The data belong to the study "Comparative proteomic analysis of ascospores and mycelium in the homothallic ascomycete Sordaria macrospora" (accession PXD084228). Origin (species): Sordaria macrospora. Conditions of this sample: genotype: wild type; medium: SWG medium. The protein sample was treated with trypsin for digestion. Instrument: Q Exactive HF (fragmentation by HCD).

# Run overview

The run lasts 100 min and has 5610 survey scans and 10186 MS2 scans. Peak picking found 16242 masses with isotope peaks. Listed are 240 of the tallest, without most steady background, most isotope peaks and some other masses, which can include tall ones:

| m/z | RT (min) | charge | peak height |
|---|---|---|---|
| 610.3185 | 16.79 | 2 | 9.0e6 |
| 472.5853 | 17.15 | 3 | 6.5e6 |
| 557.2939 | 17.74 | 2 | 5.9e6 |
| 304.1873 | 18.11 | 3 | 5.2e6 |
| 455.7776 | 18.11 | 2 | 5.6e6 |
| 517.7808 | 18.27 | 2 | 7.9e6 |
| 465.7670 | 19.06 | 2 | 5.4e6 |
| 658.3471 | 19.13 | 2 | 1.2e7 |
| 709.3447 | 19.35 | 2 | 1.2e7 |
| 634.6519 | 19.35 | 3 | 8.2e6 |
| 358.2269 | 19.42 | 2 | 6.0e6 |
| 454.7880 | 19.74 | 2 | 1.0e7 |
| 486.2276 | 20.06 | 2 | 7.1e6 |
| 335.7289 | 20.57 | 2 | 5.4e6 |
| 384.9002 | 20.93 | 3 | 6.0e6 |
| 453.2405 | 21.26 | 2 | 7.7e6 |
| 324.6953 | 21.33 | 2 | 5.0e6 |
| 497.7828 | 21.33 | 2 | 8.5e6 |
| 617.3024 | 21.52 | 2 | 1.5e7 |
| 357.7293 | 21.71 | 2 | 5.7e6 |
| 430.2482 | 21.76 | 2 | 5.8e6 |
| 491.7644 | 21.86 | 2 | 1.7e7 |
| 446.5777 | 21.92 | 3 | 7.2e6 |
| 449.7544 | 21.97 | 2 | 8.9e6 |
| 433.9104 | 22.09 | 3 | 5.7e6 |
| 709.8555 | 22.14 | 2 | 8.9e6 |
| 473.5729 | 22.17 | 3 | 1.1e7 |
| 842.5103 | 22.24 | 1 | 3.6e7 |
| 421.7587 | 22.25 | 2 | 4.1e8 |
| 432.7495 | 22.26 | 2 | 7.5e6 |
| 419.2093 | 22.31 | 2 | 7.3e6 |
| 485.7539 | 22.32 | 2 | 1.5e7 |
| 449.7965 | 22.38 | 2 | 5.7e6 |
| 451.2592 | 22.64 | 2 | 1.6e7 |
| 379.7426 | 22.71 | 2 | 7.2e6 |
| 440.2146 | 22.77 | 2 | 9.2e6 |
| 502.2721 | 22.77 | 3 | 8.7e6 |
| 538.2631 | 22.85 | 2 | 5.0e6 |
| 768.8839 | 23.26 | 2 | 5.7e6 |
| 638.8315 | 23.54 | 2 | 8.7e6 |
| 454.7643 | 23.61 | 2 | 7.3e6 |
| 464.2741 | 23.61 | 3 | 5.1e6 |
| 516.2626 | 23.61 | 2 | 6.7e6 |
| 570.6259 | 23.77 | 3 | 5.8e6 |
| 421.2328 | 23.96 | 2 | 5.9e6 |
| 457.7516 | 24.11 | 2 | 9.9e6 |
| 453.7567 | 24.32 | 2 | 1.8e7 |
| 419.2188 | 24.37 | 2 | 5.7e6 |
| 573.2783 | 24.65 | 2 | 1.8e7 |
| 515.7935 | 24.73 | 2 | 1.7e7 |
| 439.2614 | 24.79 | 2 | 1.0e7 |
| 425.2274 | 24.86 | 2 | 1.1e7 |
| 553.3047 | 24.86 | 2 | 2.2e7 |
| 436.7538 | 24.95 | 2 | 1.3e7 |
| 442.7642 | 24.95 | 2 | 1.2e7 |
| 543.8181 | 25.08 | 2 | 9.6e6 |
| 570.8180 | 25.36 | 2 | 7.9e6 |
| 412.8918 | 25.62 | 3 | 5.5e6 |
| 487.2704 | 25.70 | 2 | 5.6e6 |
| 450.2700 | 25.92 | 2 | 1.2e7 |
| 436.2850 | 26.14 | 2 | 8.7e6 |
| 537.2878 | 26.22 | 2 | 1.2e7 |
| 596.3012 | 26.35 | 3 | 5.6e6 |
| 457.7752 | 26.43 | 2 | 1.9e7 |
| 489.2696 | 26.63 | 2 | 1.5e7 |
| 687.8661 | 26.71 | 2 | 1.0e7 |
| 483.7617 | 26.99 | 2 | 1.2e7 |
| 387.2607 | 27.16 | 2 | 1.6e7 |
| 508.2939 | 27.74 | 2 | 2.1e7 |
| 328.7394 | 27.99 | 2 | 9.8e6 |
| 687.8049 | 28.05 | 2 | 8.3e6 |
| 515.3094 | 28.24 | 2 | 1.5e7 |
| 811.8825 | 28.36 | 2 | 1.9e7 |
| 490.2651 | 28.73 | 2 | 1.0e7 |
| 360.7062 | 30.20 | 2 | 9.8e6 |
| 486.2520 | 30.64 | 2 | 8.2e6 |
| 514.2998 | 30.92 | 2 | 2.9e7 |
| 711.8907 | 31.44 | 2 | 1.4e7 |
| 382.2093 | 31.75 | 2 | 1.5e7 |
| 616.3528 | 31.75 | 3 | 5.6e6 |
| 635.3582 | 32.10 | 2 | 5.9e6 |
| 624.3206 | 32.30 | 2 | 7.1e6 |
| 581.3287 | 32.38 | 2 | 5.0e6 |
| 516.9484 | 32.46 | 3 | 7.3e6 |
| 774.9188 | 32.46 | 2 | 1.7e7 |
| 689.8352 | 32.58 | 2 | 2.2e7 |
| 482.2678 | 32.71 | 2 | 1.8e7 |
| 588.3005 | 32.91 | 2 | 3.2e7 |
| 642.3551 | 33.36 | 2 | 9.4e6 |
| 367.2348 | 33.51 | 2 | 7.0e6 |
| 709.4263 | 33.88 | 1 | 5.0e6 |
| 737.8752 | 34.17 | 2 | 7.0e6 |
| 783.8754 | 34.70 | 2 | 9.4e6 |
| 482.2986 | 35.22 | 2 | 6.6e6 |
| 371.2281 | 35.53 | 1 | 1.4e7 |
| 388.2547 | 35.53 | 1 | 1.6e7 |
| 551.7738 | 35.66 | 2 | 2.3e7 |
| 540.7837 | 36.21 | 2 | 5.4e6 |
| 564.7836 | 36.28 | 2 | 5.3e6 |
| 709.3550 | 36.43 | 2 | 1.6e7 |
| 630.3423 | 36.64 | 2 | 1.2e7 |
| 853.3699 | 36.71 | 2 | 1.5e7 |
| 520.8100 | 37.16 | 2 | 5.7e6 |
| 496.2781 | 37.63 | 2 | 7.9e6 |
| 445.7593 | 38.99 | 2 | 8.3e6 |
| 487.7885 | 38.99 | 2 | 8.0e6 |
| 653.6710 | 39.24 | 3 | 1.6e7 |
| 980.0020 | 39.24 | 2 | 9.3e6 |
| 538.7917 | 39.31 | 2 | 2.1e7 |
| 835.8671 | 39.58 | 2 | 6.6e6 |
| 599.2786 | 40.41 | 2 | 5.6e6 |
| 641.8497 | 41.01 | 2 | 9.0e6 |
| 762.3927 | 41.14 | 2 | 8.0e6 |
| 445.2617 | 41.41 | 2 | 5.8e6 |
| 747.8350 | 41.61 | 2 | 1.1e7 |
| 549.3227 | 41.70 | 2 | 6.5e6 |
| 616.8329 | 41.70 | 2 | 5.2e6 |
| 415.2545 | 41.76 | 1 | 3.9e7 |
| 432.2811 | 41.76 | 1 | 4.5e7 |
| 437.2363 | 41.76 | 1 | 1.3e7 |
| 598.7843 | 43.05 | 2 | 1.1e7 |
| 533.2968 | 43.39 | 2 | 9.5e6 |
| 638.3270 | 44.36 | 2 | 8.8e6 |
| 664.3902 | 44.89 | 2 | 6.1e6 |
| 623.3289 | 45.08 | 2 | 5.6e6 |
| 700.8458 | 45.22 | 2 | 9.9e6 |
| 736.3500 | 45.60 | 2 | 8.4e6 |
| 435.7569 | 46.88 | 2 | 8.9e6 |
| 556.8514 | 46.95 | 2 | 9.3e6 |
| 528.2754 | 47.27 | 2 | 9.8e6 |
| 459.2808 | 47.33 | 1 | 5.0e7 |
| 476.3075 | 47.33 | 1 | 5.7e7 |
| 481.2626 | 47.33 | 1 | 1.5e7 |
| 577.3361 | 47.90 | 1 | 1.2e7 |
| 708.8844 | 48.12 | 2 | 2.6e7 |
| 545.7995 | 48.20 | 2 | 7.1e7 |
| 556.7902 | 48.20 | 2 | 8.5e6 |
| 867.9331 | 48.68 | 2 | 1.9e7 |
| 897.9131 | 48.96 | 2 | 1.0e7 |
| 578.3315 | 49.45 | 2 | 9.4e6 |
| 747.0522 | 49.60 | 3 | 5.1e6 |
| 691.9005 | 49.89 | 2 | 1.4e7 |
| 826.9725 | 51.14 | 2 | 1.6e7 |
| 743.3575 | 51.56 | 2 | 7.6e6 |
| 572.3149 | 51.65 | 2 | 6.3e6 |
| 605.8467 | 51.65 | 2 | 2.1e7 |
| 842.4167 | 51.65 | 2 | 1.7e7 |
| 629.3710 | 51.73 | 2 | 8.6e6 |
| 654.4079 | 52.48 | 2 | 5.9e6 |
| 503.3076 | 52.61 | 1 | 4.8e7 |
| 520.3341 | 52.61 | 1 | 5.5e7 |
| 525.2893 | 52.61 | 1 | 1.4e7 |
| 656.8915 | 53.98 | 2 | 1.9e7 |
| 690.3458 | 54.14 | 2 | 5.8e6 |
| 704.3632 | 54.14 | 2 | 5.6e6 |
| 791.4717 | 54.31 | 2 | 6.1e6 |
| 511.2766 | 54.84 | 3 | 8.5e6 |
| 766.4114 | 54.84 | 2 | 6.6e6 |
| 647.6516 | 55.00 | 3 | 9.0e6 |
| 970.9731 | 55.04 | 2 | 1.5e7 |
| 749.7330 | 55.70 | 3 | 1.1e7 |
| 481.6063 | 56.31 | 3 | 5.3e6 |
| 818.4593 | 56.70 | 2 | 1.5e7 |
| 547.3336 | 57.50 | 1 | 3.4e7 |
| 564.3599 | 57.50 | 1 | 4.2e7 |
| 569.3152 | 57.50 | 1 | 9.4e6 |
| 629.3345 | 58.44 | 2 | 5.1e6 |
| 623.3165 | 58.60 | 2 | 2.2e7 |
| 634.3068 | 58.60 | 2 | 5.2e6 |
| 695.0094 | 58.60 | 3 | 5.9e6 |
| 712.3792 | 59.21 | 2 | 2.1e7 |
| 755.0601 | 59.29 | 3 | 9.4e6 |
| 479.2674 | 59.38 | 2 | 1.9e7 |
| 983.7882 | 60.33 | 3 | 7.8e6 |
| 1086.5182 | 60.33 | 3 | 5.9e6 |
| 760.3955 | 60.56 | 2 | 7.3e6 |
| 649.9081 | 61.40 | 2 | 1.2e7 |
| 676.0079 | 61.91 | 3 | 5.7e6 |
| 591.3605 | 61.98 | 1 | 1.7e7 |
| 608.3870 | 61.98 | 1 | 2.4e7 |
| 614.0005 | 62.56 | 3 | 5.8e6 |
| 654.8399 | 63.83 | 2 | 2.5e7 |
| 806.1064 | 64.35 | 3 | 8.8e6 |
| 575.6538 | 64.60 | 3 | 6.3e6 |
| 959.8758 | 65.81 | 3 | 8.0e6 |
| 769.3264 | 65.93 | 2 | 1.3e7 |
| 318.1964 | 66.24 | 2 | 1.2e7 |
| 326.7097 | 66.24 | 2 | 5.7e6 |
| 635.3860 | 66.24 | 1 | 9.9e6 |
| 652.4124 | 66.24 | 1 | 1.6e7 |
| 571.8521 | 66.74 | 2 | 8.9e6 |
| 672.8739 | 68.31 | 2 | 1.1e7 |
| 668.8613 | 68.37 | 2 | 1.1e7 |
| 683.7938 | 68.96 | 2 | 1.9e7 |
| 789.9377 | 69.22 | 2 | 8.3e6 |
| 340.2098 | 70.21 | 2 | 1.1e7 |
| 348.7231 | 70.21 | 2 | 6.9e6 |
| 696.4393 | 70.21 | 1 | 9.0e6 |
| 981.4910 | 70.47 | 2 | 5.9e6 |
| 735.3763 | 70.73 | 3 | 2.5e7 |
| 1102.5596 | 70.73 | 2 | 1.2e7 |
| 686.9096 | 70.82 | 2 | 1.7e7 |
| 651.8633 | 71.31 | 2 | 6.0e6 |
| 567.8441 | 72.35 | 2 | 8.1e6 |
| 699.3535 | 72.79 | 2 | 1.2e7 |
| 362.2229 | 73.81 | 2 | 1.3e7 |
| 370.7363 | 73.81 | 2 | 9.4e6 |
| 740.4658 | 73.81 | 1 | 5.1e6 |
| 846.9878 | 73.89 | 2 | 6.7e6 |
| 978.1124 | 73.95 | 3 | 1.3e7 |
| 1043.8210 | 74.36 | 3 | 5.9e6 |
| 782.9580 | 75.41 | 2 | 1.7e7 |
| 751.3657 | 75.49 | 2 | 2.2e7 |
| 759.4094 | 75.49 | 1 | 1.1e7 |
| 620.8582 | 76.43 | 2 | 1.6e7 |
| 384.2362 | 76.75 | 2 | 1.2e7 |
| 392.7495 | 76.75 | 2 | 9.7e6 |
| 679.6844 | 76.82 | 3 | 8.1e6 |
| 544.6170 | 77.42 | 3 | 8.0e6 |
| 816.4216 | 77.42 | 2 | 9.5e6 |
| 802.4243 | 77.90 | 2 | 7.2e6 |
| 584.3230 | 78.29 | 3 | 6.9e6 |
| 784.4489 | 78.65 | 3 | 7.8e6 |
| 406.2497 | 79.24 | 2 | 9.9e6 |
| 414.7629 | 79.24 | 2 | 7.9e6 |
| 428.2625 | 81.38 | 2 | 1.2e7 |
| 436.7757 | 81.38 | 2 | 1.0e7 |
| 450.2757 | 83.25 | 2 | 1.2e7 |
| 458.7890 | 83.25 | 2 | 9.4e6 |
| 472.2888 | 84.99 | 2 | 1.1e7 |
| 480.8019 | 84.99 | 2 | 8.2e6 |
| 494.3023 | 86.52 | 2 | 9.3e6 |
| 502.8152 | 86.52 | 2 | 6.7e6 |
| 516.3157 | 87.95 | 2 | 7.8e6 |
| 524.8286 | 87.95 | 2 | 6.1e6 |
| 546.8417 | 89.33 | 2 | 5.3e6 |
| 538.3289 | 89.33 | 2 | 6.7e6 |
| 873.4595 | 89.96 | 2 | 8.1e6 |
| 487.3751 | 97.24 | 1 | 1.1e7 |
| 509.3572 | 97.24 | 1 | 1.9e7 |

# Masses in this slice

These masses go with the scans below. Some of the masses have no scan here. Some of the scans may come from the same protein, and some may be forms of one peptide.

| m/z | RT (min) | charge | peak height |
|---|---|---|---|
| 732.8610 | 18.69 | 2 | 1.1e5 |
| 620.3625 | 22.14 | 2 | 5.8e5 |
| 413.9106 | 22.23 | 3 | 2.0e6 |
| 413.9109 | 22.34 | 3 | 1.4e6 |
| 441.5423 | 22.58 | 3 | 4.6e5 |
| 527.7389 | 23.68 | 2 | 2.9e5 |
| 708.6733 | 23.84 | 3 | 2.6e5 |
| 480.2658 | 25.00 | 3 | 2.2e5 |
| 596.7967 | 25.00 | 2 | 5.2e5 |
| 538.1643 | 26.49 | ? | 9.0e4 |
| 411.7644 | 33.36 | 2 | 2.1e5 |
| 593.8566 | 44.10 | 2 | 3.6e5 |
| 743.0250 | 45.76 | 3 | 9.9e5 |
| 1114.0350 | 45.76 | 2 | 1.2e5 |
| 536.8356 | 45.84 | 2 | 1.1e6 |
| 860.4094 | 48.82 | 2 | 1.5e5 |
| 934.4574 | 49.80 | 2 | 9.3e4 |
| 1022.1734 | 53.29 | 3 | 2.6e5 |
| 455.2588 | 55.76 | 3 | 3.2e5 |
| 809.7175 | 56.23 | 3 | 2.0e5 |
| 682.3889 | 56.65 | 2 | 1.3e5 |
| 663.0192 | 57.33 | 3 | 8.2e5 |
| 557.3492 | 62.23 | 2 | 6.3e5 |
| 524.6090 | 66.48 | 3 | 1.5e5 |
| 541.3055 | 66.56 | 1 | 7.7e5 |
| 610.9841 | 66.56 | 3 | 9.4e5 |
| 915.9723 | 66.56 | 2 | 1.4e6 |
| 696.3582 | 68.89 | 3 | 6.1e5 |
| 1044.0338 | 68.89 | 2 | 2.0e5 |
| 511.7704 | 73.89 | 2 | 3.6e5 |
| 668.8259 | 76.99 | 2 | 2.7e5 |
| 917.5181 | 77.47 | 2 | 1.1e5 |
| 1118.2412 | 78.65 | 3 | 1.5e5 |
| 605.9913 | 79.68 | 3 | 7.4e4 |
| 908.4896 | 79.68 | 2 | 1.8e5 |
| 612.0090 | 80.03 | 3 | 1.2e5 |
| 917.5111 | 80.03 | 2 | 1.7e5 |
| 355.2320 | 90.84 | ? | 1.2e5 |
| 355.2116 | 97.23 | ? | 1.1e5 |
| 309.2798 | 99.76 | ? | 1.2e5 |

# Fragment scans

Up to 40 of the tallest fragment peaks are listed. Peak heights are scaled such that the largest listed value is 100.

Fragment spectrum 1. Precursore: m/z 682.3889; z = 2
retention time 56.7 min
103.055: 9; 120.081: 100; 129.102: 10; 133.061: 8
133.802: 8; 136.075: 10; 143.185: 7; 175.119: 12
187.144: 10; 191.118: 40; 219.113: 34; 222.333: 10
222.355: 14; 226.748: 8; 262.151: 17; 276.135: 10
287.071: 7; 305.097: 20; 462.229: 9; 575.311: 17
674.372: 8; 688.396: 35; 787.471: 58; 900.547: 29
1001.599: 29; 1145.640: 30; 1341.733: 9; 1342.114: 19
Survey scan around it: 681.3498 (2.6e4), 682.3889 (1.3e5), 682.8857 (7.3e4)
Assignments: y1 +R (175.119), y2 +S (262.151), y4 +AE (462.229), y5 +L (575.311), y6 +L (688.396), y7 +V (787.471), y8 +I (900.547), y9 +T (1001.599), y11 +GS (1145.640), b2 +FA (219.113), b3 +G (276.135), a2 (191.118), immonium F (120.081)
Interpretation: FAGSTIVLLAESR
Reliability: fairly high, 90%
Other candidates: none

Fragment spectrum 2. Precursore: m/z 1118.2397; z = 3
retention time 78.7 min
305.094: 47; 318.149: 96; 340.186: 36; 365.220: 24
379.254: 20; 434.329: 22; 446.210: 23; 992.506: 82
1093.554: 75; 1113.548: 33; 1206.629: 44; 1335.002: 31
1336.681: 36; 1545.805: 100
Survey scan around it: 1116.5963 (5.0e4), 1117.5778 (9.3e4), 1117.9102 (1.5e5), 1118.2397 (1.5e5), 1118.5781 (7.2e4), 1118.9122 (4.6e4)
Assignments: y3 +FAK (365.220), y9 (992.506), y10 +T (1093.554), y11 +L (1206.629), y14 +PIE (1545.805), b3 +AVM[Oxidation] (318.149), internal PIE (340.186)
Interpretation: AVM[Oxidation]LGGAAAQNILYSAGSNPIELTGNVDLEFAK picked at isotope +2
Reliability: low, 50%
Other candidates: AVM[Oxidation]LGGAAAQN[Deamidated]ILYSAGSNPIELTGNVDLEFAK picked at isotope +1 - very low, 5%

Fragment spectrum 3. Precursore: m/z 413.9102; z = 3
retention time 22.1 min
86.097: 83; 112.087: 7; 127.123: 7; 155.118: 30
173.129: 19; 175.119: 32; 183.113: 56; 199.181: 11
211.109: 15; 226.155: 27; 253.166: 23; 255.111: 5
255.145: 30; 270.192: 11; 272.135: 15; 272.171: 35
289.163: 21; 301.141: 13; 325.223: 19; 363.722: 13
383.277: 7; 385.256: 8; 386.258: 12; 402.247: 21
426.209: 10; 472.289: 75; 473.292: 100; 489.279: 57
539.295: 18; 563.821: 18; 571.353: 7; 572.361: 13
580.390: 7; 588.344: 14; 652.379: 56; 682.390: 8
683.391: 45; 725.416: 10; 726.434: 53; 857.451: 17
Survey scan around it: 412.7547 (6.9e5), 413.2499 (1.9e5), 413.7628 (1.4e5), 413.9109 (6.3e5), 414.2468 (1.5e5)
Assignments: y1 +R (175.119), y2 +N (289.163), y3 +I (402.247), y4 +S (489.279), y5 +V (588.344), y8 +PGD (857.451), y10²⁺ +LR (563.821), b3 +ILR (383.277), b6 +PGD (652.379), y2-NH3 (272.135), a2 (199.181), internal RPGD (426.209), immonium L/I (86.097), immonium R-NH3 (112.087)
Interpretation: ILRPGDVSINR
Reliability: high, 98%
Other candidates: none

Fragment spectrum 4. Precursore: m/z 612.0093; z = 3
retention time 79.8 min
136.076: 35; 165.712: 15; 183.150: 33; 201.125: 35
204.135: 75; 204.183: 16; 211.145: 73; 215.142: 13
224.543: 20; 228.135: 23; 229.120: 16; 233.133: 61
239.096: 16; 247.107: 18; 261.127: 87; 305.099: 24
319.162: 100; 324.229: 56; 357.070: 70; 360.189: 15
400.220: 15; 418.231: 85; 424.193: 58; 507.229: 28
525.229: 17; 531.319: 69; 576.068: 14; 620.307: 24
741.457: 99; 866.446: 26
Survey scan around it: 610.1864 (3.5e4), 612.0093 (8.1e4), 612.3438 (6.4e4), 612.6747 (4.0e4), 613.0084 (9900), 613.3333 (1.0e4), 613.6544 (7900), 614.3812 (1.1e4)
Assignments: y2 +GK (204.135), y3 +N[Deamidated] (319.162), y4 +V (418.231), y5 +I (531.319), y7 +PL (741.457), b2 +M[Oxidation]L (261.127), b3 +Y (424.193), b4 +T (525.229), b7 +LLD (866.446), y4-H2O (400.220), b4-H2O (507.229), b5-H2O (620.307), a2 (233.133), internal PL-CO (183.150), internal LD-CO (201.125), internal PL (211.145), internal TL (215.142), internal IN (228.135), internal LD (229.120), internal PLI (324.229), immonium Y (136.076)
Interpretation: M[Oxidation]LYTLLDINPLIVN[Deamidated]GK
Reliability: high, 99%
Other candidates: none

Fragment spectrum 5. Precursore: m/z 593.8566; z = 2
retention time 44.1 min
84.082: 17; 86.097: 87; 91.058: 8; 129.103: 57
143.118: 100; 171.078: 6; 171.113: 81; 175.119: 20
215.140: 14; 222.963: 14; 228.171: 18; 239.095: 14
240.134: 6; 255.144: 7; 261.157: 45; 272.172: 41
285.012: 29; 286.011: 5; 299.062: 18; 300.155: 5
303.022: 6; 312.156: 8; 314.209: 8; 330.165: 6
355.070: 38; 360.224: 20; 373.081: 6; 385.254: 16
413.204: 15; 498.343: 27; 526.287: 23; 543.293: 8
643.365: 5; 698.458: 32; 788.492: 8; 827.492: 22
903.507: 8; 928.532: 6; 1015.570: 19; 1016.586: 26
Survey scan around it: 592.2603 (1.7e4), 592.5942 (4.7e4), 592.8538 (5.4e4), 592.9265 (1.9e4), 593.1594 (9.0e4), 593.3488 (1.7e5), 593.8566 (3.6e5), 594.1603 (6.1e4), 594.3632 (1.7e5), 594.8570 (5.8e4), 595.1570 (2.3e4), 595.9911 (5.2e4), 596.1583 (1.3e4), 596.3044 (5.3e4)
Assignments: y2 +KN (261.157), y3 +V (360.224), y7 (788.492), y8 +D (903.507), y9 +L (1016.586), b2 +VA (171.113), b8 (827.492), a2 (143.118), internal TL (215.140), internal VK (228.171), internal ALD (300.155), internal LDT-H2O (312.156), internal TIV (314.209), internal LDT (330.165), immonium K-NH3 (84.082), immonium L/I (86.097)
Interpretation: VALDTLTIVKN
Reliability: high, 99%
Other candidates: none

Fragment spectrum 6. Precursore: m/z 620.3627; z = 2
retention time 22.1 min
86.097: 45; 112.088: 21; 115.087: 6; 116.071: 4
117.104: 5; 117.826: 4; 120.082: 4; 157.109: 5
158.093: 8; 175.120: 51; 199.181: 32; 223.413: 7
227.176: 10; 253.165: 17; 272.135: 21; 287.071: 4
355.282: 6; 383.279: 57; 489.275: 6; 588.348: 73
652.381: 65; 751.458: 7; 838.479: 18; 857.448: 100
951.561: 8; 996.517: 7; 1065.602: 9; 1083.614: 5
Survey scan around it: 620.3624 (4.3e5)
The same neutral mass as scan 3, at another charge and at about the same time. Shared peaks include scan 3's b3, b6, y1, y4, y5 and y8.
Assignments: y1 +R (175.120), y4 +SIN (489.275), y5 +V (588.348), y8 +PGD (857.448), b2 +IL (227.176), b3 +R (383.279), b6 +PGD (652.381), b7 +V (751.458), b8 +S (838.479), b9 +I (951.561), b10 +N (1065.602), y1-H2O (157.109), y1-NH3 (158.093), y2-NH3 (272.135), y9-NH3 (996.517), a2 (199.181), a3 (355.282), immonium L/I (86.097), immonium R-NH3 (112.088)
Interpretation: ILRPGDVSINR
Reliability: high, 99%
Other candidates: none

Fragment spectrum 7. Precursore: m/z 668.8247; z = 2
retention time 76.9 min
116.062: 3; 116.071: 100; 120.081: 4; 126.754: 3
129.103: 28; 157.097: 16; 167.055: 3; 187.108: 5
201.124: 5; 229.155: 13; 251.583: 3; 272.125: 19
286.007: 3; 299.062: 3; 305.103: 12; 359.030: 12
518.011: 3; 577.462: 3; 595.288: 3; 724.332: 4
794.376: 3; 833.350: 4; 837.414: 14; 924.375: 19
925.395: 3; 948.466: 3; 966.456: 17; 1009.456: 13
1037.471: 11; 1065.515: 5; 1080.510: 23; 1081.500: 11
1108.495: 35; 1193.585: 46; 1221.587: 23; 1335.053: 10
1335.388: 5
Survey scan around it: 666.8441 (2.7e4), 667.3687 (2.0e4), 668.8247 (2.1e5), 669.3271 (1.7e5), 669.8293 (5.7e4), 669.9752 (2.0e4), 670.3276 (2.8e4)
Assignments: y1 +P (116.071), y2 +L (229.155), y6 (724.332), y7 +I (837.414), y8 +E (966.456), y9 +V (1065.515), b2 +GV (157.097), b3 +D (272.125), b8 (924.375), b9 +I (1037.471), b10 +A (1108.495), b11 +L (1221.587), a2 (129.103), a11 (1193.585)
Interpretation: GVDVEIEC[Carbamidomethyl]IALP + a sodium ion in place of a proton (+21.982 Da) (site open)
Reliability: fairly high, 90%
Other candidates: none

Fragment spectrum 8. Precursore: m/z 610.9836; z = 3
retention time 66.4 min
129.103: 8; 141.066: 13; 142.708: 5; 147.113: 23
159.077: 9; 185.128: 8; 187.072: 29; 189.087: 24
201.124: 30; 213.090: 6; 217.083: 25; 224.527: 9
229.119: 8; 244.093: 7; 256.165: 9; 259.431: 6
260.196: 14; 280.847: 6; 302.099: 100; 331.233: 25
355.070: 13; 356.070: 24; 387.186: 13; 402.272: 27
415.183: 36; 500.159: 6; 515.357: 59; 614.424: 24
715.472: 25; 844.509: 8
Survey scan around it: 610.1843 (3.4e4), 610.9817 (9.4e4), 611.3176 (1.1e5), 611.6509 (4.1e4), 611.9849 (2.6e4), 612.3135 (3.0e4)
Assignments: y1 +K (147.113), y2 +L (260.196), y3 +A (331.233), y4 +A (402.272), y5 +L (515.357), y6 +V (614.424), y7 +T (715.472), y8 +E (844.509), b2 +AD (187.072), b3 +D (302.099), b4 +L (415.183), y1-H2O (129.103), a2 (159.077), a4 (387.186), internal LA (185.128), internal SE-CO (189.087), internal IS (201.124), internal SE (217.083), internal DL (229.119), internal EN (244.093), internal LAA (256.165)
Interpretation: ADDLISEENETVLAALK
Reliability: high, 99%
Other candidates: none

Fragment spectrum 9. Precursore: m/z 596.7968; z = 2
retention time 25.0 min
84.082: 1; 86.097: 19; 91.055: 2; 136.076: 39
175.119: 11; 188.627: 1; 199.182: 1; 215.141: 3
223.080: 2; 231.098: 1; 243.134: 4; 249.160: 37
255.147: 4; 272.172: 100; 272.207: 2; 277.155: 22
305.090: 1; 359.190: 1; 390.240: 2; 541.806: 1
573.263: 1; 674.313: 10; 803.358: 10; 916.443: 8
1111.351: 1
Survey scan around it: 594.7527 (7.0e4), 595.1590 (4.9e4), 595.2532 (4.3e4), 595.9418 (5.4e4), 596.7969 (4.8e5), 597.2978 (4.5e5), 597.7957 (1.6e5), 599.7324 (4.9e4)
Assignments: y1 +R (175.119), y2 +P (272.172), y5 +EGD (573.263), y6 +T (674.313), y7 +E (803.358), y8 +I (916.443), b2 +YL (277.155), b3 +I (390.240), y2-NH3 (255.147), a2 (249.160), internal IE-CO (215.141), internal ET (231.098), internal IE (243.134), immonium L/I (86.097), immonium Y (136.076)
Interpretation: YLIETEGDPR
Reliability: high, 99%
Other candidates: none

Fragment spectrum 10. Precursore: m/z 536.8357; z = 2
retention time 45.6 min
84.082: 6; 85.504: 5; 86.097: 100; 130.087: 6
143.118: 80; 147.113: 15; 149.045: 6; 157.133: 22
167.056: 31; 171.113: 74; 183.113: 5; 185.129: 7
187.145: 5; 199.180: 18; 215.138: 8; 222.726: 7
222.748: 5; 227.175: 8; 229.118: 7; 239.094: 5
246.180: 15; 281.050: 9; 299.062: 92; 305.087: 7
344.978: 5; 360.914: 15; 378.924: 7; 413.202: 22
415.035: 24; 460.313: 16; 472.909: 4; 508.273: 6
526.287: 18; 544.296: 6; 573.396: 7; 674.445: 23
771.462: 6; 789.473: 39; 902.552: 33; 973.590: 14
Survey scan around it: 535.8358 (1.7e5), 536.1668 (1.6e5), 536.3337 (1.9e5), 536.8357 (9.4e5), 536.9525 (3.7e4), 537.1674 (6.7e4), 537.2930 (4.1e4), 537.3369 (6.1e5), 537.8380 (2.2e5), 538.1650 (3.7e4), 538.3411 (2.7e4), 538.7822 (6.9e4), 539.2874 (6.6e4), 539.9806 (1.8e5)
Relative to scan 5, this peptide measures about 114.04 Da lighter. The peaks in common include scan 5's b2. Moved by the same mass: scan 5's y2 to 147.113 (y1 here), y3 to 246.180 (y2 here), y7 to 674.445 (y6 here), y8 to 789.473 (y7 here), y9 to 902.552 (y8 here).
Assignments: y1 +K (147.113), y2 +V (246.180), y4 +TI (460.313), y5 +L (573.396), y6 +T (674.445), y7 +D (789.473), y8 +L (902.552), y9 +A (973.590), b2 +VA (171.113), y1-NH3 (130.087), y7-H2O (771.462), a2 (143.118), internal AL-CO (157.133), internal AL (185.129), internal TL-CO (187.145), internal TL (215.138), internal LD (229.118), immonium K-NH3 (84.082), immonium L/I (86.097)
Interpretation: VALDTLTIVK
Reliability: high, 99%
Other candidates: none

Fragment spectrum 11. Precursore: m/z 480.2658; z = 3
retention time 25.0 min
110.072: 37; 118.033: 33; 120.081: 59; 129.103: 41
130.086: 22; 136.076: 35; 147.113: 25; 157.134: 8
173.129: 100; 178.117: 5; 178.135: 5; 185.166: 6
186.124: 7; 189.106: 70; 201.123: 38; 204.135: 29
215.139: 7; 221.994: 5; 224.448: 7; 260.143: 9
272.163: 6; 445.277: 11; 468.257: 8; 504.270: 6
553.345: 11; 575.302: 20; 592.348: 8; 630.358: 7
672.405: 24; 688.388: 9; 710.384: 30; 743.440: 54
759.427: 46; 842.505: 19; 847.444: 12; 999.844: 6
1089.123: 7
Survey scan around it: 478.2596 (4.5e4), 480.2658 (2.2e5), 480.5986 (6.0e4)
Assignments: y1 +K (147.113), y2 +G (204.135), y5 +AGL (445.277), y6 +F (592.348), b6 (710.384), b7 +H (847.444), y1-H2O (129.103), y1-NH3 (130.086), y2-H2O (186.124), a2 (215.139), internal VRPD (468.257), immonium H (110.072), immonium F (120.081)
Interpretation: LEVRPDHFAGLGK
Reliability: fairly high, 90%
Other candidates: none

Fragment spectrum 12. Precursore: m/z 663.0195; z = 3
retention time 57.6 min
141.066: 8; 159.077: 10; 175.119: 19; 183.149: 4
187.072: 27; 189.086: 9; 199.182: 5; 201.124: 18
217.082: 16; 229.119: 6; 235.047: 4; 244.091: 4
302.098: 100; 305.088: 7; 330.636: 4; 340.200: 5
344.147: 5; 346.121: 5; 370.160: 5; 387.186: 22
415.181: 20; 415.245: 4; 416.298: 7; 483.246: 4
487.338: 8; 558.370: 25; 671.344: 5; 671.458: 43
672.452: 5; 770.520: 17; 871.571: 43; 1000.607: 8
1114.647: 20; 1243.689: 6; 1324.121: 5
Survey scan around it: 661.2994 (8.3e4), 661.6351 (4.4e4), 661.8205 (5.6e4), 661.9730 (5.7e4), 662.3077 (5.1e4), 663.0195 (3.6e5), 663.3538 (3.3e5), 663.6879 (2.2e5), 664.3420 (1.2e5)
Against scan 8, the neutral mass is about 156.11 Da heavier. The peaks in common include scan 8's b2, b3 and b4. Shifted by that mass: that scan's y2 to 416.298 (y3 here), y3 to 487.338 (y4 here), y4 to 558.370 (y5 here), y5 to 671.458 (y6 here), y6 to 770.520 (y7 here).
Assignments: y1 +R (175.119), y3 +LK (416.298), y4 +A (487.338), y5 +A (558.370), y6 +L (671.458), y7 +V (770.520), y8 +T (871.571), y9 +E (1000.607), y10 +N (1114.647), y11 +E (1243.689), b2 +AD (187.072), b3 +D (302.098), b4 +L (415.181), a2 (159.077), a4 (387.186), internal SE-CO (189.086), internal IS (201.124), internal SE (217.082), internal DL (229.119), internal EN (244.091), internal DDL (344.147), internal SEE (346.121)
Interpretation: ADDLISEENETVLAALKR
Reliability: high, 99%
Other candidates: none

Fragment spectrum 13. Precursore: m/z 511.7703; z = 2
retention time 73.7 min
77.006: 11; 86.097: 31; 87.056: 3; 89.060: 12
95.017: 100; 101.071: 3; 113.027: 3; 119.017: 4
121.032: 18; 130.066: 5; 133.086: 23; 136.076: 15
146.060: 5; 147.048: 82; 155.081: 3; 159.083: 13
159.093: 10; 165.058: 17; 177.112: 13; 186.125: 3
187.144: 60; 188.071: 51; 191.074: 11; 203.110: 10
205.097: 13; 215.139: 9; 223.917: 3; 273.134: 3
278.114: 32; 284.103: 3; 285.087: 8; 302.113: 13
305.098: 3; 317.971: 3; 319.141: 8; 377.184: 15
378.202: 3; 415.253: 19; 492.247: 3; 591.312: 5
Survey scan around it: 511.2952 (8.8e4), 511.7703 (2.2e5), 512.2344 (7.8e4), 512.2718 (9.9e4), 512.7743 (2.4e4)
Assignments: y1 +W (205.097), y2 +N (319.141), b2 +TI (215.139), b3 +Y (378.202), b4 +N (492.247), b5 +V (591.312), y2-NH3 (302.113), a2 (187.144), internal YNV (377.184), immonium L/I (86.097), immonium N (87.056), immonium Y (136.076), immonium W (159.093)
Interpretation: TIYNVLNW
Reliability: high, 99%
Other candidates: none

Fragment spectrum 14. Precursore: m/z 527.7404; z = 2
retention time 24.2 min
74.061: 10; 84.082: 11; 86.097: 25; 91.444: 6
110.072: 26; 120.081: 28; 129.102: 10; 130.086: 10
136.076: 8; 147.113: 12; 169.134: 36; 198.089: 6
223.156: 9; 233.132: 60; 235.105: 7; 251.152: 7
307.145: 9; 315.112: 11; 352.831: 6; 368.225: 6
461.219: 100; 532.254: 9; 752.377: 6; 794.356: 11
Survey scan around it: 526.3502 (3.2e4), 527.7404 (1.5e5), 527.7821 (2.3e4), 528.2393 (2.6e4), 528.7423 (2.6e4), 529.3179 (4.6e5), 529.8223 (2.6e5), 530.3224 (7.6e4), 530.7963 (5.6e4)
Assignments: y1 +K (147.113), y2 +C[Carbamidomethyl] (307.145), y4 +PG (461.219), y5 +A (532.254), y7 +DF (794.356), y1-H2O (129.102), y1-NH3 (130.086), a2 (233.132), internal PGC[Carbamidomethyl] (315.112), immonium K-NH3 (84.082), immonium L/I (86.097), immonium F (120.081)
Interpretation: M[Oxidation]IDFAPGC[Carbamidomethyl]K
Reliability: high, 99%
Other candidates: none

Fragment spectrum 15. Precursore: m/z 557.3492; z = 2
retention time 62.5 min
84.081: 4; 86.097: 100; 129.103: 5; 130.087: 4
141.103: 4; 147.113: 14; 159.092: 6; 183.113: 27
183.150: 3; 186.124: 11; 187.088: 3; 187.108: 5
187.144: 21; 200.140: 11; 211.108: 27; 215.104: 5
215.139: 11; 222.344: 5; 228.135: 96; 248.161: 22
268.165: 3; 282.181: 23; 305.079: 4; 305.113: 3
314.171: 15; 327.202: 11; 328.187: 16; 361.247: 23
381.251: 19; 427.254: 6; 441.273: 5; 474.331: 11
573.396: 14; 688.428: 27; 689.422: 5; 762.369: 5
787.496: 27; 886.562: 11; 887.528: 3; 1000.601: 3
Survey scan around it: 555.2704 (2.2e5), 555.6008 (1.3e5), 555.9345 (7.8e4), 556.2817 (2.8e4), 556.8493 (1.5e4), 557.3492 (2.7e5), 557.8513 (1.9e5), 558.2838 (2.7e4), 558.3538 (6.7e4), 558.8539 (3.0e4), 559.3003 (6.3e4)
Assignments: y1 +K (147.113), y2 +T (248.161), y3 +L (361.247), y4 +L (474.331), y5 +V (573.396), y6 +D (688.428), y7 +V (787.496), y8 +V (886.562), y9 +N (1000.601), b2 +LN (228.135), b3 +V (327.202), y1-H2O (129.103), y1-NH3 (130.087), b2-NH3 (211.108), a2 (200.140), internal VD-CO (187.108), internal LT-CO (187.144), internal VD (215.104), internal LT (215.139), internal VVD (314.171), internal DVL (328.187), internal VDVL (427.254), internal DVLL (441.273), immonium K-NH3 (84.081), immonium L/I (86.097)
Interpretation: LNVVDVLLTK
Reliability: high, 99%
Other candidates: none

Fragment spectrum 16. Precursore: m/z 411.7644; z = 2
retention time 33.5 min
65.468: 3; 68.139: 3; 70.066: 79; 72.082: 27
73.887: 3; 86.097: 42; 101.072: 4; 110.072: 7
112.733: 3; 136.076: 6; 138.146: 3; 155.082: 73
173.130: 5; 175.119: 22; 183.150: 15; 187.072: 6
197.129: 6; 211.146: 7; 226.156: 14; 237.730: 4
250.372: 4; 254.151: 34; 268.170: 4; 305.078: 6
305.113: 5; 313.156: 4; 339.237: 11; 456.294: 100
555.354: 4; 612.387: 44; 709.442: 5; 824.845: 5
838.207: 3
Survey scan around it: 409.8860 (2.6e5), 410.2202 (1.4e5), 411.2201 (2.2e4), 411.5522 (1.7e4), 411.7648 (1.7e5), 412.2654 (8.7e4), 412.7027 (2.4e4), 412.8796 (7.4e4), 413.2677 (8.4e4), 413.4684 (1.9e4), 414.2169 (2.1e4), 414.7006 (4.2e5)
Assignments: y1 +R (175.119), y5 (555.354), y6 +G (612.387), y7 +P (709.442), b2 +IP (211.146), b3 +G (268.170), a2 (183.150), immonium P (70.066), immonium L/I (86.097)
Interpretation: IPGLPGIR
Reliability: fairly high, 95%
Other candidates: none

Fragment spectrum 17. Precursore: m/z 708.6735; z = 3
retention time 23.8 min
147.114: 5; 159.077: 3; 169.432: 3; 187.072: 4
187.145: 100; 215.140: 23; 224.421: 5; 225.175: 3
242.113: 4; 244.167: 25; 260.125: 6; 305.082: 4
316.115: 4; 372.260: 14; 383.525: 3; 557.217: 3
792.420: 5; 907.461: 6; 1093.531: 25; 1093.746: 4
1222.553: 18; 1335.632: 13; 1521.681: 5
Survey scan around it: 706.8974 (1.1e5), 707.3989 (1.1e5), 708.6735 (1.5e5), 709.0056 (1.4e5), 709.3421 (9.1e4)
Assignments: y1 +K (147.114), y2 +P (244.167), y3 +K (372.260), y6 +QYE (792.420), y7 +D (907.461), y9 +GE (1093.531), y10 +E (1222.553), y11 +I (1335.632), y13 +GE (1521.681), b2 +TL (215.140), a2 (187.145), internal TG (159.077), internal EG (187.072), internal TGT-H2O (242.113), internal TGT (260.125), internal EGE (316.115)
Interpretation: TLTGTEGEIEGEDQYEKPK
Reliability: high, 99%
Other candidates: none

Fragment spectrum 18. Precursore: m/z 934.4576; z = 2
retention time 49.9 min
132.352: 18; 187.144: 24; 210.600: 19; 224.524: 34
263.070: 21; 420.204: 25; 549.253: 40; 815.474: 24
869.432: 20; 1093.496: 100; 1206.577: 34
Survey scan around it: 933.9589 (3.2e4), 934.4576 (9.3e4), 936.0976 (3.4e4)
Assignments: y4 (420.204), y5 +E (549.253), y11 (1093.496), y12 +I (1206.577), a2 (187.144), internal DM[Oxidation] (263.070)
Interpretation: LTLDM[Oxidation]AIGESSAIESADK picked at isotope +1
Reliability: low, 60%
Other candidates: none

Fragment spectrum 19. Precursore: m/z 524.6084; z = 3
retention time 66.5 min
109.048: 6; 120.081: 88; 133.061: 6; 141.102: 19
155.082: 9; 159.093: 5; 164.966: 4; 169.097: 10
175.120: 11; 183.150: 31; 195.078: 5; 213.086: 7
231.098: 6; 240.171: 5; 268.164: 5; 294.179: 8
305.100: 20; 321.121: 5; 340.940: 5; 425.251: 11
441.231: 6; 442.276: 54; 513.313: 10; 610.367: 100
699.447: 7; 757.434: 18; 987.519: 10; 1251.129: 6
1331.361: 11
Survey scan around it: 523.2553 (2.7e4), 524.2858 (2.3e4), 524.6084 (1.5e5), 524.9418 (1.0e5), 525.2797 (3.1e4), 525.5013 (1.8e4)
Assignments: y1 +R (175.120), y4 +PGL (442.276), y5 +A (513.313), y6 +P (610.367), y7 +F (757.434), y9 +TE (987.519), b2 +[Acetyl]-ST (231.098), y4-NH3 (425.251), b2-H2O (213.086), internal PA-CO (141.102), internal GP (155.082), internal PA (169.097), internal GPI (268.164), internal PITE (441.231), immonium F (120.081)
Interpretation: [Acetyl]-STSGPITEFPAPGLR
Reliability: high, 99%
Other candidates: none

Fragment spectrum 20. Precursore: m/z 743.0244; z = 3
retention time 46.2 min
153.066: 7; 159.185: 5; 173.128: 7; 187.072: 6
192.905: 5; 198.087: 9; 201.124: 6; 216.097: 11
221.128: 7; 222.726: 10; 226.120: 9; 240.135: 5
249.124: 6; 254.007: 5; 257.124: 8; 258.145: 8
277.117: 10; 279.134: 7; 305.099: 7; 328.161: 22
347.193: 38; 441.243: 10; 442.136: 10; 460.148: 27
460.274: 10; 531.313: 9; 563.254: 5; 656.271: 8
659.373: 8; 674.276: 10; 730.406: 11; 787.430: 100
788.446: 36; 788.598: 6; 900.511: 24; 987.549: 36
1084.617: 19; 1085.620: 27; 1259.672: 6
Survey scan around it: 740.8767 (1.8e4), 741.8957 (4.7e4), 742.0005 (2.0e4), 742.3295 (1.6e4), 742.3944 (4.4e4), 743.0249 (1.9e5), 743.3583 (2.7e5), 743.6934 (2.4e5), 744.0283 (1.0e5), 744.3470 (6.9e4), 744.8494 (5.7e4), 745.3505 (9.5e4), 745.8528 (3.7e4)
Assignments: y3 +AEK (347.193), y4 +I (460.274), y5 +A (531.313), y6 +Q (659.373), y7 +A (730.406), y8 +G (787.430), y9 +L (900.511), y10 +S (987.549), y13 +GSQ (1259.672), y2-H2O (258.145), b4-H2O (460.148), b6-H2O (674.276), a2 (216.097), internal SL-CO (173.128), internal EG (187.072), internal SL (201.124), internal TF-CO (221.128), internal TF (249.124), internal GAQ (257.124), internal FE (277.117), internal GAQA (328.161)
Interpretation: ENSM[Oxidation]LTFEGSQSLGAQAIAEK
Reliability: fairly high, 90%
Other candidates: none

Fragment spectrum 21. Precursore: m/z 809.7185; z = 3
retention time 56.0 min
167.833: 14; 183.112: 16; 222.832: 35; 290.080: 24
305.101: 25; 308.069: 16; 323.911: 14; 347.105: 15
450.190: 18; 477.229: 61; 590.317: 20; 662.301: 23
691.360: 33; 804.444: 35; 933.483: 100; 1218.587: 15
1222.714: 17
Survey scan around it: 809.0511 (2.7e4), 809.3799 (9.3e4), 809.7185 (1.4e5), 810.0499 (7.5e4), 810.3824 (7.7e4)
Assignments: y5 (477.229), y6 +L (590.317), y7 +T (691.360), y8 +L (804.444), y9 +E (933.483), b6 (662.301), internal C[Carbamidomethyl]E (290.080)
Interpretation: ALC[Carbamidomethyl]M[Oxidation]GIGTVC[Carbamidomethyl]EGEVELTLGSGEK picked at isotope +1
Reliability: fairly high, 90%
Other candidates: none

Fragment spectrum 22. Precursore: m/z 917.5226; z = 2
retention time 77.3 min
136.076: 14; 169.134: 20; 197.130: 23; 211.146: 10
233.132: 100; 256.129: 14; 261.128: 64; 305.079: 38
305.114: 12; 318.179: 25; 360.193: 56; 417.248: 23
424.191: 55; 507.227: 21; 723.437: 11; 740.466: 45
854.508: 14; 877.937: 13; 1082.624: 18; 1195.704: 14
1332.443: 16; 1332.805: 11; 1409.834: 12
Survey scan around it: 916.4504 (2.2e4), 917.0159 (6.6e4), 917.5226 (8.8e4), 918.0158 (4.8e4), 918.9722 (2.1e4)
Assignments: y3 +NGK (318.179), y4 +V (417.248), y7 +PLI (740.466), y8 +N (854.508), y10 +DI (1082.624), y11 +L (1195.704), y13 +TL (1409.834), b2 +M[Oxidation]L (261.128), b3 +Y (424.191), y7-NH3 (723.437), b2-CH4SO (197.130), b3-CH4SO (360.193), b4-H2O (507.227), a2 (233.132), internal PL (211.146), immonium Y (136.076)
Interpretation: M[Oxidation]LYTLLDINPLIVNGK picked at isotope +1
Reliability: high, 99%
Other candidates: none

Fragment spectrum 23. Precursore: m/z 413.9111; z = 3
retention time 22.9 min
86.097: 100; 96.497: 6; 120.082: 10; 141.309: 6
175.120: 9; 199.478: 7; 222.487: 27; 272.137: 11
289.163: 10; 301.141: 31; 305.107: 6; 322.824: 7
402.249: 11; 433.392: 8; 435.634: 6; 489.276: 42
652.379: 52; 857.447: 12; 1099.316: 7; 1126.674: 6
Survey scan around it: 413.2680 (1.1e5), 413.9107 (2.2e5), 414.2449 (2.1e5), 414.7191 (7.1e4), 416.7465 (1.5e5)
The same neutral mass as scan 6, at another charge. Shared peaks include that scan's b6, y1, y4 and y8.
Assignments: y1 +R (175.120), y2 +N (289.163), y3 +I (402.249), y4 +S (489.276), y8 (857.447), b6 (652.379), y2-NH3 (272.137), immonium L/I (86.097)
Interpretation: ILRPGDVSINR
Reliability: high, 99%
Other candidates: none

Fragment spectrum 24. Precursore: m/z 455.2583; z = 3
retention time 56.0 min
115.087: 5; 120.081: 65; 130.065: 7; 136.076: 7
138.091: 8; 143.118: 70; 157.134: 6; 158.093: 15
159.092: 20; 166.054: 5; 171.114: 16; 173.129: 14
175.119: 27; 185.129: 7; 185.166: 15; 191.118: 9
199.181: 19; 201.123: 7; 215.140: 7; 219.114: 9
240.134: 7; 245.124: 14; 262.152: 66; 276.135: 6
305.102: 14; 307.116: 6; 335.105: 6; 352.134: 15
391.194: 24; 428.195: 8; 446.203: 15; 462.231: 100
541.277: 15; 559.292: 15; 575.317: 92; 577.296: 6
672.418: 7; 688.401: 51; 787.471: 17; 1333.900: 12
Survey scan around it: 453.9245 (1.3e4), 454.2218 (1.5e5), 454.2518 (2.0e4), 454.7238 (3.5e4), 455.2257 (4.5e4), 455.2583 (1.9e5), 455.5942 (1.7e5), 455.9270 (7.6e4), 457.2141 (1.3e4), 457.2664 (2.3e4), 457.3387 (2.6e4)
The same neutral mass as scan 1, in a different charge state. Recurring here: scan 1's b2, b3, y1, y2, y4, y5, y6 and y7.
Assignments: y1 +R (175.119), y2 +S (262.152), y3 +E (391.194), y4 +A (462.231), y5 +L (575.317), y6 +L (688.401), y7 +V (787.471), b2 +FA (219.114), b3 +G (276.135), b6 +STI (577.296), y1-NH3 (158.093), y2-NH3 (245.124), b5-H2O (446.203), b6-H2O (559.292), a2 (191.118), internal LA-CO (157.134), internal LA (185.129), internal TI (215.140), immonium F (120.081)
Interpretation: FAGSTIVLLAESR
Reliability: high, 99%
Other candidates: none

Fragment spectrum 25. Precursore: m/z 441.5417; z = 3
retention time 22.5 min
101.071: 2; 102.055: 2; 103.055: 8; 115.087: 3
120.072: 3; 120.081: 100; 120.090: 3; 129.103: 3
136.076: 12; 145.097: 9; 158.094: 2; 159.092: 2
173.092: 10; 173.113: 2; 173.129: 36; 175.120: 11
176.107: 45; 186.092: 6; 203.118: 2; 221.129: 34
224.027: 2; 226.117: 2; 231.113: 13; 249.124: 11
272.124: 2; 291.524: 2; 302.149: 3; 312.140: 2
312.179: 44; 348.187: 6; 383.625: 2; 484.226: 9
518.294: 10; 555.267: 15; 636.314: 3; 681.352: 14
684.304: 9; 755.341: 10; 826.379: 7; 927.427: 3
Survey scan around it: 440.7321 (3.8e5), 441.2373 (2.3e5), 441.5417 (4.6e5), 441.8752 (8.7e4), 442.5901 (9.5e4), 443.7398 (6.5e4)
Assignments: y1 +R (175.120), y2 +H (312.179), y4 +GD (484.226), y5 +A (555.267), y6 +E (684.304), y7 +A (755.341), y8 +A (826.379), y9 +T (927.427), b2 +FT (249.124), y1-NH3 (158.094), b2-H2O (231.113), a2 (221.129), internal TA-CO (145.097), internal TA (173.092), internal AAE (272.124), immonium E (102.055), immonium F (120.081)
Interpretation: FTFTAAEAGDHR
Reliability: high, 99%
Other candidates: none

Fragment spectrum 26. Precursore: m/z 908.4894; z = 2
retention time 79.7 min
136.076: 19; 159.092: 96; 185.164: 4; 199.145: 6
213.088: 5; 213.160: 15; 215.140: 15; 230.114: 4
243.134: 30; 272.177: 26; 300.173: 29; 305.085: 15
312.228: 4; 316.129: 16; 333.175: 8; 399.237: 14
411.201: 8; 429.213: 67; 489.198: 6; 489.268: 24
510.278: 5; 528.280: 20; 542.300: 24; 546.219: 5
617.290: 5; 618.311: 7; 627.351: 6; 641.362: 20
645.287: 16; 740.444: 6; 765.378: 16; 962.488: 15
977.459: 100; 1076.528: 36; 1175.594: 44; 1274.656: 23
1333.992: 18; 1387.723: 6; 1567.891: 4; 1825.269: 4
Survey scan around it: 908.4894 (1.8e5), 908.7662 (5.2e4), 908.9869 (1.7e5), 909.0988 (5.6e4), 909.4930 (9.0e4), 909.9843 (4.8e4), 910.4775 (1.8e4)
Assignments: y3 +GEK (333.175), y5 +GV (489.268), y6 +E (618.311), y7 +F (765.378), y9 +PD (977.459), y10 +V (1076.528), y11 +V (1175.594), y12 +V (1274.656), b2 +IE (243.134), b3 +W (429.213), b4 +L (542.300), b5 +V (641.362), b3-H2O (411.201), a2 (215.140), internal LV-CO (185.164), internal VV (199.145), internal PD (213.088), internal LV (213.160), internal WL-CO (272.177), internal WL (300.173), internal LVV (312.228), internal EW (316.129), internal WLV (399.237), internal PDFE (489.198), internal EWLV (528.280), internal PDFEG (546.219), internal PDFEGV (645.287), immonium W (159.092)
Interpretation: IEWLVVVPDFEGVGEK
Reliability: fairly high, 90%
Other candidates: none

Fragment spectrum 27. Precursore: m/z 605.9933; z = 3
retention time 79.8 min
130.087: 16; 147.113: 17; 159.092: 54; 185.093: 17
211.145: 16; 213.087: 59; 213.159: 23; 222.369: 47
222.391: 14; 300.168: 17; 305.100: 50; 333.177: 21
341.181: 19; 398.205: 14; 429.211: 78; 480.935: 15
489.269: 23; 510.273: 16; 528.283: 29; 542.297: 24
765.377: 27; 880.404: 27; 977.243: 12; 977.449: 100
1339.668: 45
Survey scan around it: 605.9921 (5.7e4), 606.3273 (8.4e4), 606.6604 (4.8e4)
Same neutral mass as scan 26, in a different charge state and at about the same time. The peaks in common include scan 26's b3, b4, y3, y5, y7 and y9.
Assignments: y1 +K (147.113), y3 +GE (333.177), y5 +GV (489.269), y7 +FE (765.377), y8 +D (880.404), y9 +P (977.449), b3 +IEW (429.211), b4 +L (542.297), y1-NH3 (130.087), internal PD-CO (185.093), internal PD (213.087), internal LV (213.159), internal WL (300.168), internal EWLV (528.283), immonium W (159.092)
Interpretation: IEWLVVVPDFEGVGEK
Reliability: high, 98%
Other candidates: none

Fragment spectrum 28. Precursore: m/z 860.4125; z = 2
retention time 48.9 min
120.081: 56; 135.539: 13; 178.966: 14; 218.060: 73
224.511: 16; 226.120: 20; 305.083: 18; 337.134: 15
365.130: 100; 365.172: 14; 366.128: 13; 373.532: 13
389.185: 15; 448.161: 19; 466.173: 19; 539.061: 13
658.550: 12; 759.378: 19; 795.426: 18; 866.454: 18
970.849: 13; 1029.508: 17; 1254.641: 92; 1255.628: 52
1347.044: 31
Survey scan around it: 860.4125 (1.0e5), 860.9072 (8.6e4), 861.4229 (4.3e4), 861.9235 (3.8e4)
Assignments: y7 (795.426), y8 +A (866.454), y9 +Y (1029.508), y11 +PQ (1254.641), b2 +C[Carbamidomethyl]G (218.060), b3 +F (365.130), b4 +T (466.173), b4-H2O (448.161), a3 (337.134), internal PQ (226.120), internal PQY (389.185), immonium F (120.081)
Interpretation: C[Carbamidomethyl]GFTPQYAGLESVYK
Reliability: fairly high, 90%
Other candidates: none

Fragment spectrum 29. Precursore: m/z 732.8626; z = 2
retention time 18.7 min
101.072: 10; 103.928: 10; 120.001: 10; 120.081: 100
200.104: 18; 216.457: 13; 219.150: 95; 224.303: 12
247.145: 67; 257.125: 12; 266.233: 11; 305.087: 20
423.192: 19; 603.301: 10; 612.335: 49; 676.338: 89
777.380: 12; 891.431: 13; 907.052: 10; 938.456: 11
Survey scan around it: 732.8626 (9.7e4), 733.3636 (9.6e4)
Assignments: y3 +M[Oxidation]EK (423.192), y6 +PGV (676.338), y7 +T (777.380), y8 +N (891.431), b2 +VF (247.145), y6-CH4SO (612.335), a2 (219.150), internal AQ (200.104), internal QQ (257.125), immonium Q (101.072), immonium F (120.081)
Interpretation: VFAQQNTPGVM[Oxidation]EK
Reliability: fairly high, 90%
Other candidates: none

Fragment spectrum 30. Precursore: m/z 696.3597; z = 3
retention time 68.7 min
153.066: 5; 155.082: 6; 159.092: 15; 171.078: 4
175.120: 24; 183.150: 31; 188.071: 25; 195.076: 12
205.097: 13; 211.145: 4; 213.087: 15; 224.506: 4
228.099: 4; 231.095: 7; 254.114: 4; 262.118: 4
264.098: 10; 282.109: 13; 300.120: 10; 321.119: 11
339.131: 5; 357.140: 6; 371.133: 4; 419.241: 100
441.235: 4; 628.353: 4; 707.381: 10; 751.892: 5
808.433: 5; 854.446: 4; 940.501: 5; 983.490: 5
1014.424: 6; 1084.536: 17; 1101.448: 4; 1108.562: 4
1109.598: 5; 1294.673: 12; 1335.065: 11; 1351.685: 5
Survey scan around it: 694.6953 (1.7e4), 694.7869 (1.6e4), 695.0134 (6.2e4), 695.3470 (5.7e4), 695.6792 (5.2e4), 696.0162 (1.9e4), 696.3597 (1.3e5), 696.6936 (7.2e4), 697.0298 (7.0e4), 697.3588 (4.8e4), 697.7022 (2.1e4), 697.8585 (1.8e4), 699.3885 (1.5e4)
Assignments: y1 +R (175.120), y3 +PF (419.241), y13²⁺ (751.892), y14²⁺ +I (808.433), b2 +[Acetyl]-ST (231.095), y8-NH3 (940.501), b2-H2O (213.087), b3-H2O (300.120), b4-H2O (357.140), internal PITE (441.235)
Interpretation: [Acetyl]-STSGPITEFPAPGLRDPFR
Reliability: fairly high, 90%
Other candidates: none

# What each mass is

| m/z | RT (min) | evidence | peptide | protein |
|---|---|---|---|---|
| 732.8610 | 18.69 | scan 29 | VFAQQNTPGVM[Oxidation]EK | Uncharacterized protein (A0A8S8ZF07) |
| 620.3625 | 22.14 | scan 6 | ILRPGDVSINR | Cupin type-2 domain-containing protein (A0A8S9A5J4) |
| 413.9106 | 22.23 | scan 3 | ILRPGDVSINR | Cupin type-2 domain-containing protein (A0A8S9A5J4) |
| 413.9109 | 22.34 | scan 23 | ILRPGDVSINR | Cupin type-2 domain-containing protein (A0A8S9A5J4) |
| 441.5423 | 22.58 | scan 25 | FTFTAAEAGDHR | GOLD domain-containing protein (A0A8S8ZTM1) |
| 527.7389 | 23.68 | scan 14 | M[Oxidation]IDFAPGC[Carbamidomethyl]K | Cupin type-2 domain-containing protein (A0A8S9A5J4) |
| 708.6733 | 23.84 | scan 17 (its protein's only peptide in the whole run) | TLTGTEGEIEGEDQYEKPK | Autophagy-related protein 27 (A0A8S8ZI10) (rests on one peptide) |
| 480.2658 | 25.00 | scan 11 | LEVRPDHFAGLGK | YCII-related domain-containing protein (A0A8S8ZXJ2) |
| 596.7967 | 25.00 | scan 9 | YLIETEGDPR | Uncharacterized protein (A0A8S8ZF07) |
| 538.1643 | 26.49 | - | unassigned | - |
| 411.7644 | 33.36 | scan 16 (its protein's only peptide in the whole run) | IPGLPGIR | Uncharacterized protein (A0A8S8ZMH5) (rests on one peptide) |
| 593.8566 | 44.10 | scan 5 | VALDTLTIVKN | Cytochrome b-c1 complex subunit 7 (A0A8S9A0W8) |
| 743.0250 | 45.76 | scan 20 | ENSM[Oxidation]LTFEGSQSLGAQAIAEK | Nuclear transport factor 2 (A0A8S8ZU32) |
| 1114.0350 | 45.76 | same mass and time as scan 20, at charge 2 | ENSM[Oxidation]LTFEGSQSLGAQAIAEK | Nuclear transport factor 2 (A0A8S8ZU32) |
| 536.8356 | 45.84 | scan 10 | VALDTLTIVK | Cytochrome b-c1 complex subunit 7 (A0A8S9A0W8) |
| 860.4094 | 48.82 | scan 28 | C[Carbamidomethyl]GFTPQYAGLESVYK | Glutathione peroxidase (A0A8S8ZXK0) |
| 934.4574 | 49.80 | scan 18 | LTLDM[Oxidation]AIGESSAIESADK picked at isotope +1 (uncertain) | GOLD domain-containing protein (A0A8S8ZTM1), if the peptide is right |
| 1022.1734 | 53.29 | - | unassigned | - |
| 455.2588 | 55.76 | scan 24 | FAGSTIVLLAESR | YCII-related domain-containing protein (A0A8S8ZXJ2) |
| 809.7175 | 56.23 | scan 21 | ALC[Carbamidomethyl]M[Oxidation]GIGTVC[Carbamidomethyl]EGEVELTLGSGEK picked at isotope +1 | Cupin type-2 domain-containing protein (A0A8S9A5J4) |
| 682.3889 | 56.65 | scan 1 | FAGSTIVLLAESR | YCII-related domain-containing protein (A0A8S8ZXJ2) |
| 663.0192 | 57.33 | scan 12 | ADDLISEENETVLAALKR | Cytochrome b-c1 complex subunit 7 (A0A8S9A0W8) |
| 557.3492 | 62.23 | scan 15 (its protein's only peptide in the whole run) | LNVVDVLLTK | NADH-ubiquinone oxidoreductase 14.8 kDa subunit (A0A8S8ZTH3) (rests on one peptide) |
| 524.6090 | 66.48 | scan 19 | [Acetyl]-STSGPITEFPAPGLR | Cupin type-2 domain-containing protein (A0A8S9A5J4) |
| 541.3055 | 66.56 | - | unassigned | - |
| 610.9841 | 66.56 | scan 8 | ADDLISEENETVLAALK | Cytochrome b-c1 complex subunit 7 (A0A8S9A0W8) |
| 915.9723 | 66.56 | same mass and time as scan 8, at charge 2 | ADDLISEENETVLAALK | Cytochrome b-c1 complex subunit 7 (A0A8S9A0W8) |
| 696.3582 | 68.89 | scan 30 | [Acetyl]-STSGPITEFPAPGLRDPFR | Cupin type-2 domain-containing protein (A0A8S9A5J4) |
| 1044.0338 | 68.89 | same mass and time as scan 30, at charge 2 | [Acetyl]-STSGPITEFPAPGLRDPFR | Cupin type-2 domain-containing protein (A0A8S9A5J4) |
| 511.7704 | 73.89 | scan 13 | TIYNVLNW | Uncharacterized protein (A0A8S8ZF07) |
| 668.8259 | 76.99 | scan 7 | GVDVEIEC[Carbamidomethyl]IALP and a sodium ion in place of a proton (+21.982 Da), position not fixed by the fragments | Uncharacterized protein (A0A8S9A3U1) |
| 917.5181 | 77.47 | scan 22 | M[Oxidation]LYTLLDINPLIVNGK picked at isotope +1 | Cupin type-2 domain-containing protein (A0A8S9A5J4) |
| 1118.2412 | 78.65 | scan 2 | AVM[Oxidation]LGGAAAQNILYSAGSNPIELTGNVDLEFAK picked at isotope +2 (only a guess) | Cupin type-2 domain-containing protein (A0A8S9A5J4), if the peptide is right |
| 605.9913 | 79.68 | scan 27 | IEWLVVVPDFEGVGEK | YCII-related domain-containing protein (A0A8S8ZXJ2) |
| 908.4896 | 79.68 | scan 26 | IEWLVVVPDFEGVGEK | YCII-related domain-containing protein (A0A8S8ZXJ2) |
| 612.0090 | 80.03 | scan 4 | M[Oxidation]LYTLLDINPLIVN[Deamidated]GK | Cupin type-2 domain-containing protein (A0A8S9A5J4) |
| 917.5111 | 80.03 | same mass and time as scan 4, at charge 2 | M[Oxidation]LYTLLDINPLIVN[Deamidated]GK | Cupin type-2 domain-containing protein (A0A8S9A5J4) |
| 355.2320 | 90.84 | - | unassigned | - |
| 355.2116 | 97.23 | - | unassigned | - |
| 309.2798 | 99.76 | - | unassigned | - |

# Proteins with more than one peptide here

- Scans 1, 11, 24, 26 and 27: 3 peptides of YCII-related domain-containing protein (SMACR_05525, A0A8S8ZXJ2). These scans cover residues 76-91, 93-105 and 133-145 of its 190 residues.
- Scans 3, 4, 6, 14, 19, 21, 22, 23 and 30: 6 peptides of Cupin type-2 domain-containing protein (SMACR_00526, A0A8S9A5J4). These scans cover residues 2-20, 90-98, 104-126, 128-138 and 155-170 of its 196 residues. Scan 2 may belong here too.
- Scans 5, 8, 10 and 12: 4 peptides of Cytochrome b-c1 complex subunit 7 (SMACR_05539, A0A8S9A0W8). These scans cover residues 40-57 and 113-123 of its 123 residues.
- Scans 9, 13 and 29: 3 peptides of Uncharacterized protein (SMACR_12876, A0A8S8ZF07). These scans cover residues 69-81, 86-95 and 97-104 of its 104 residues.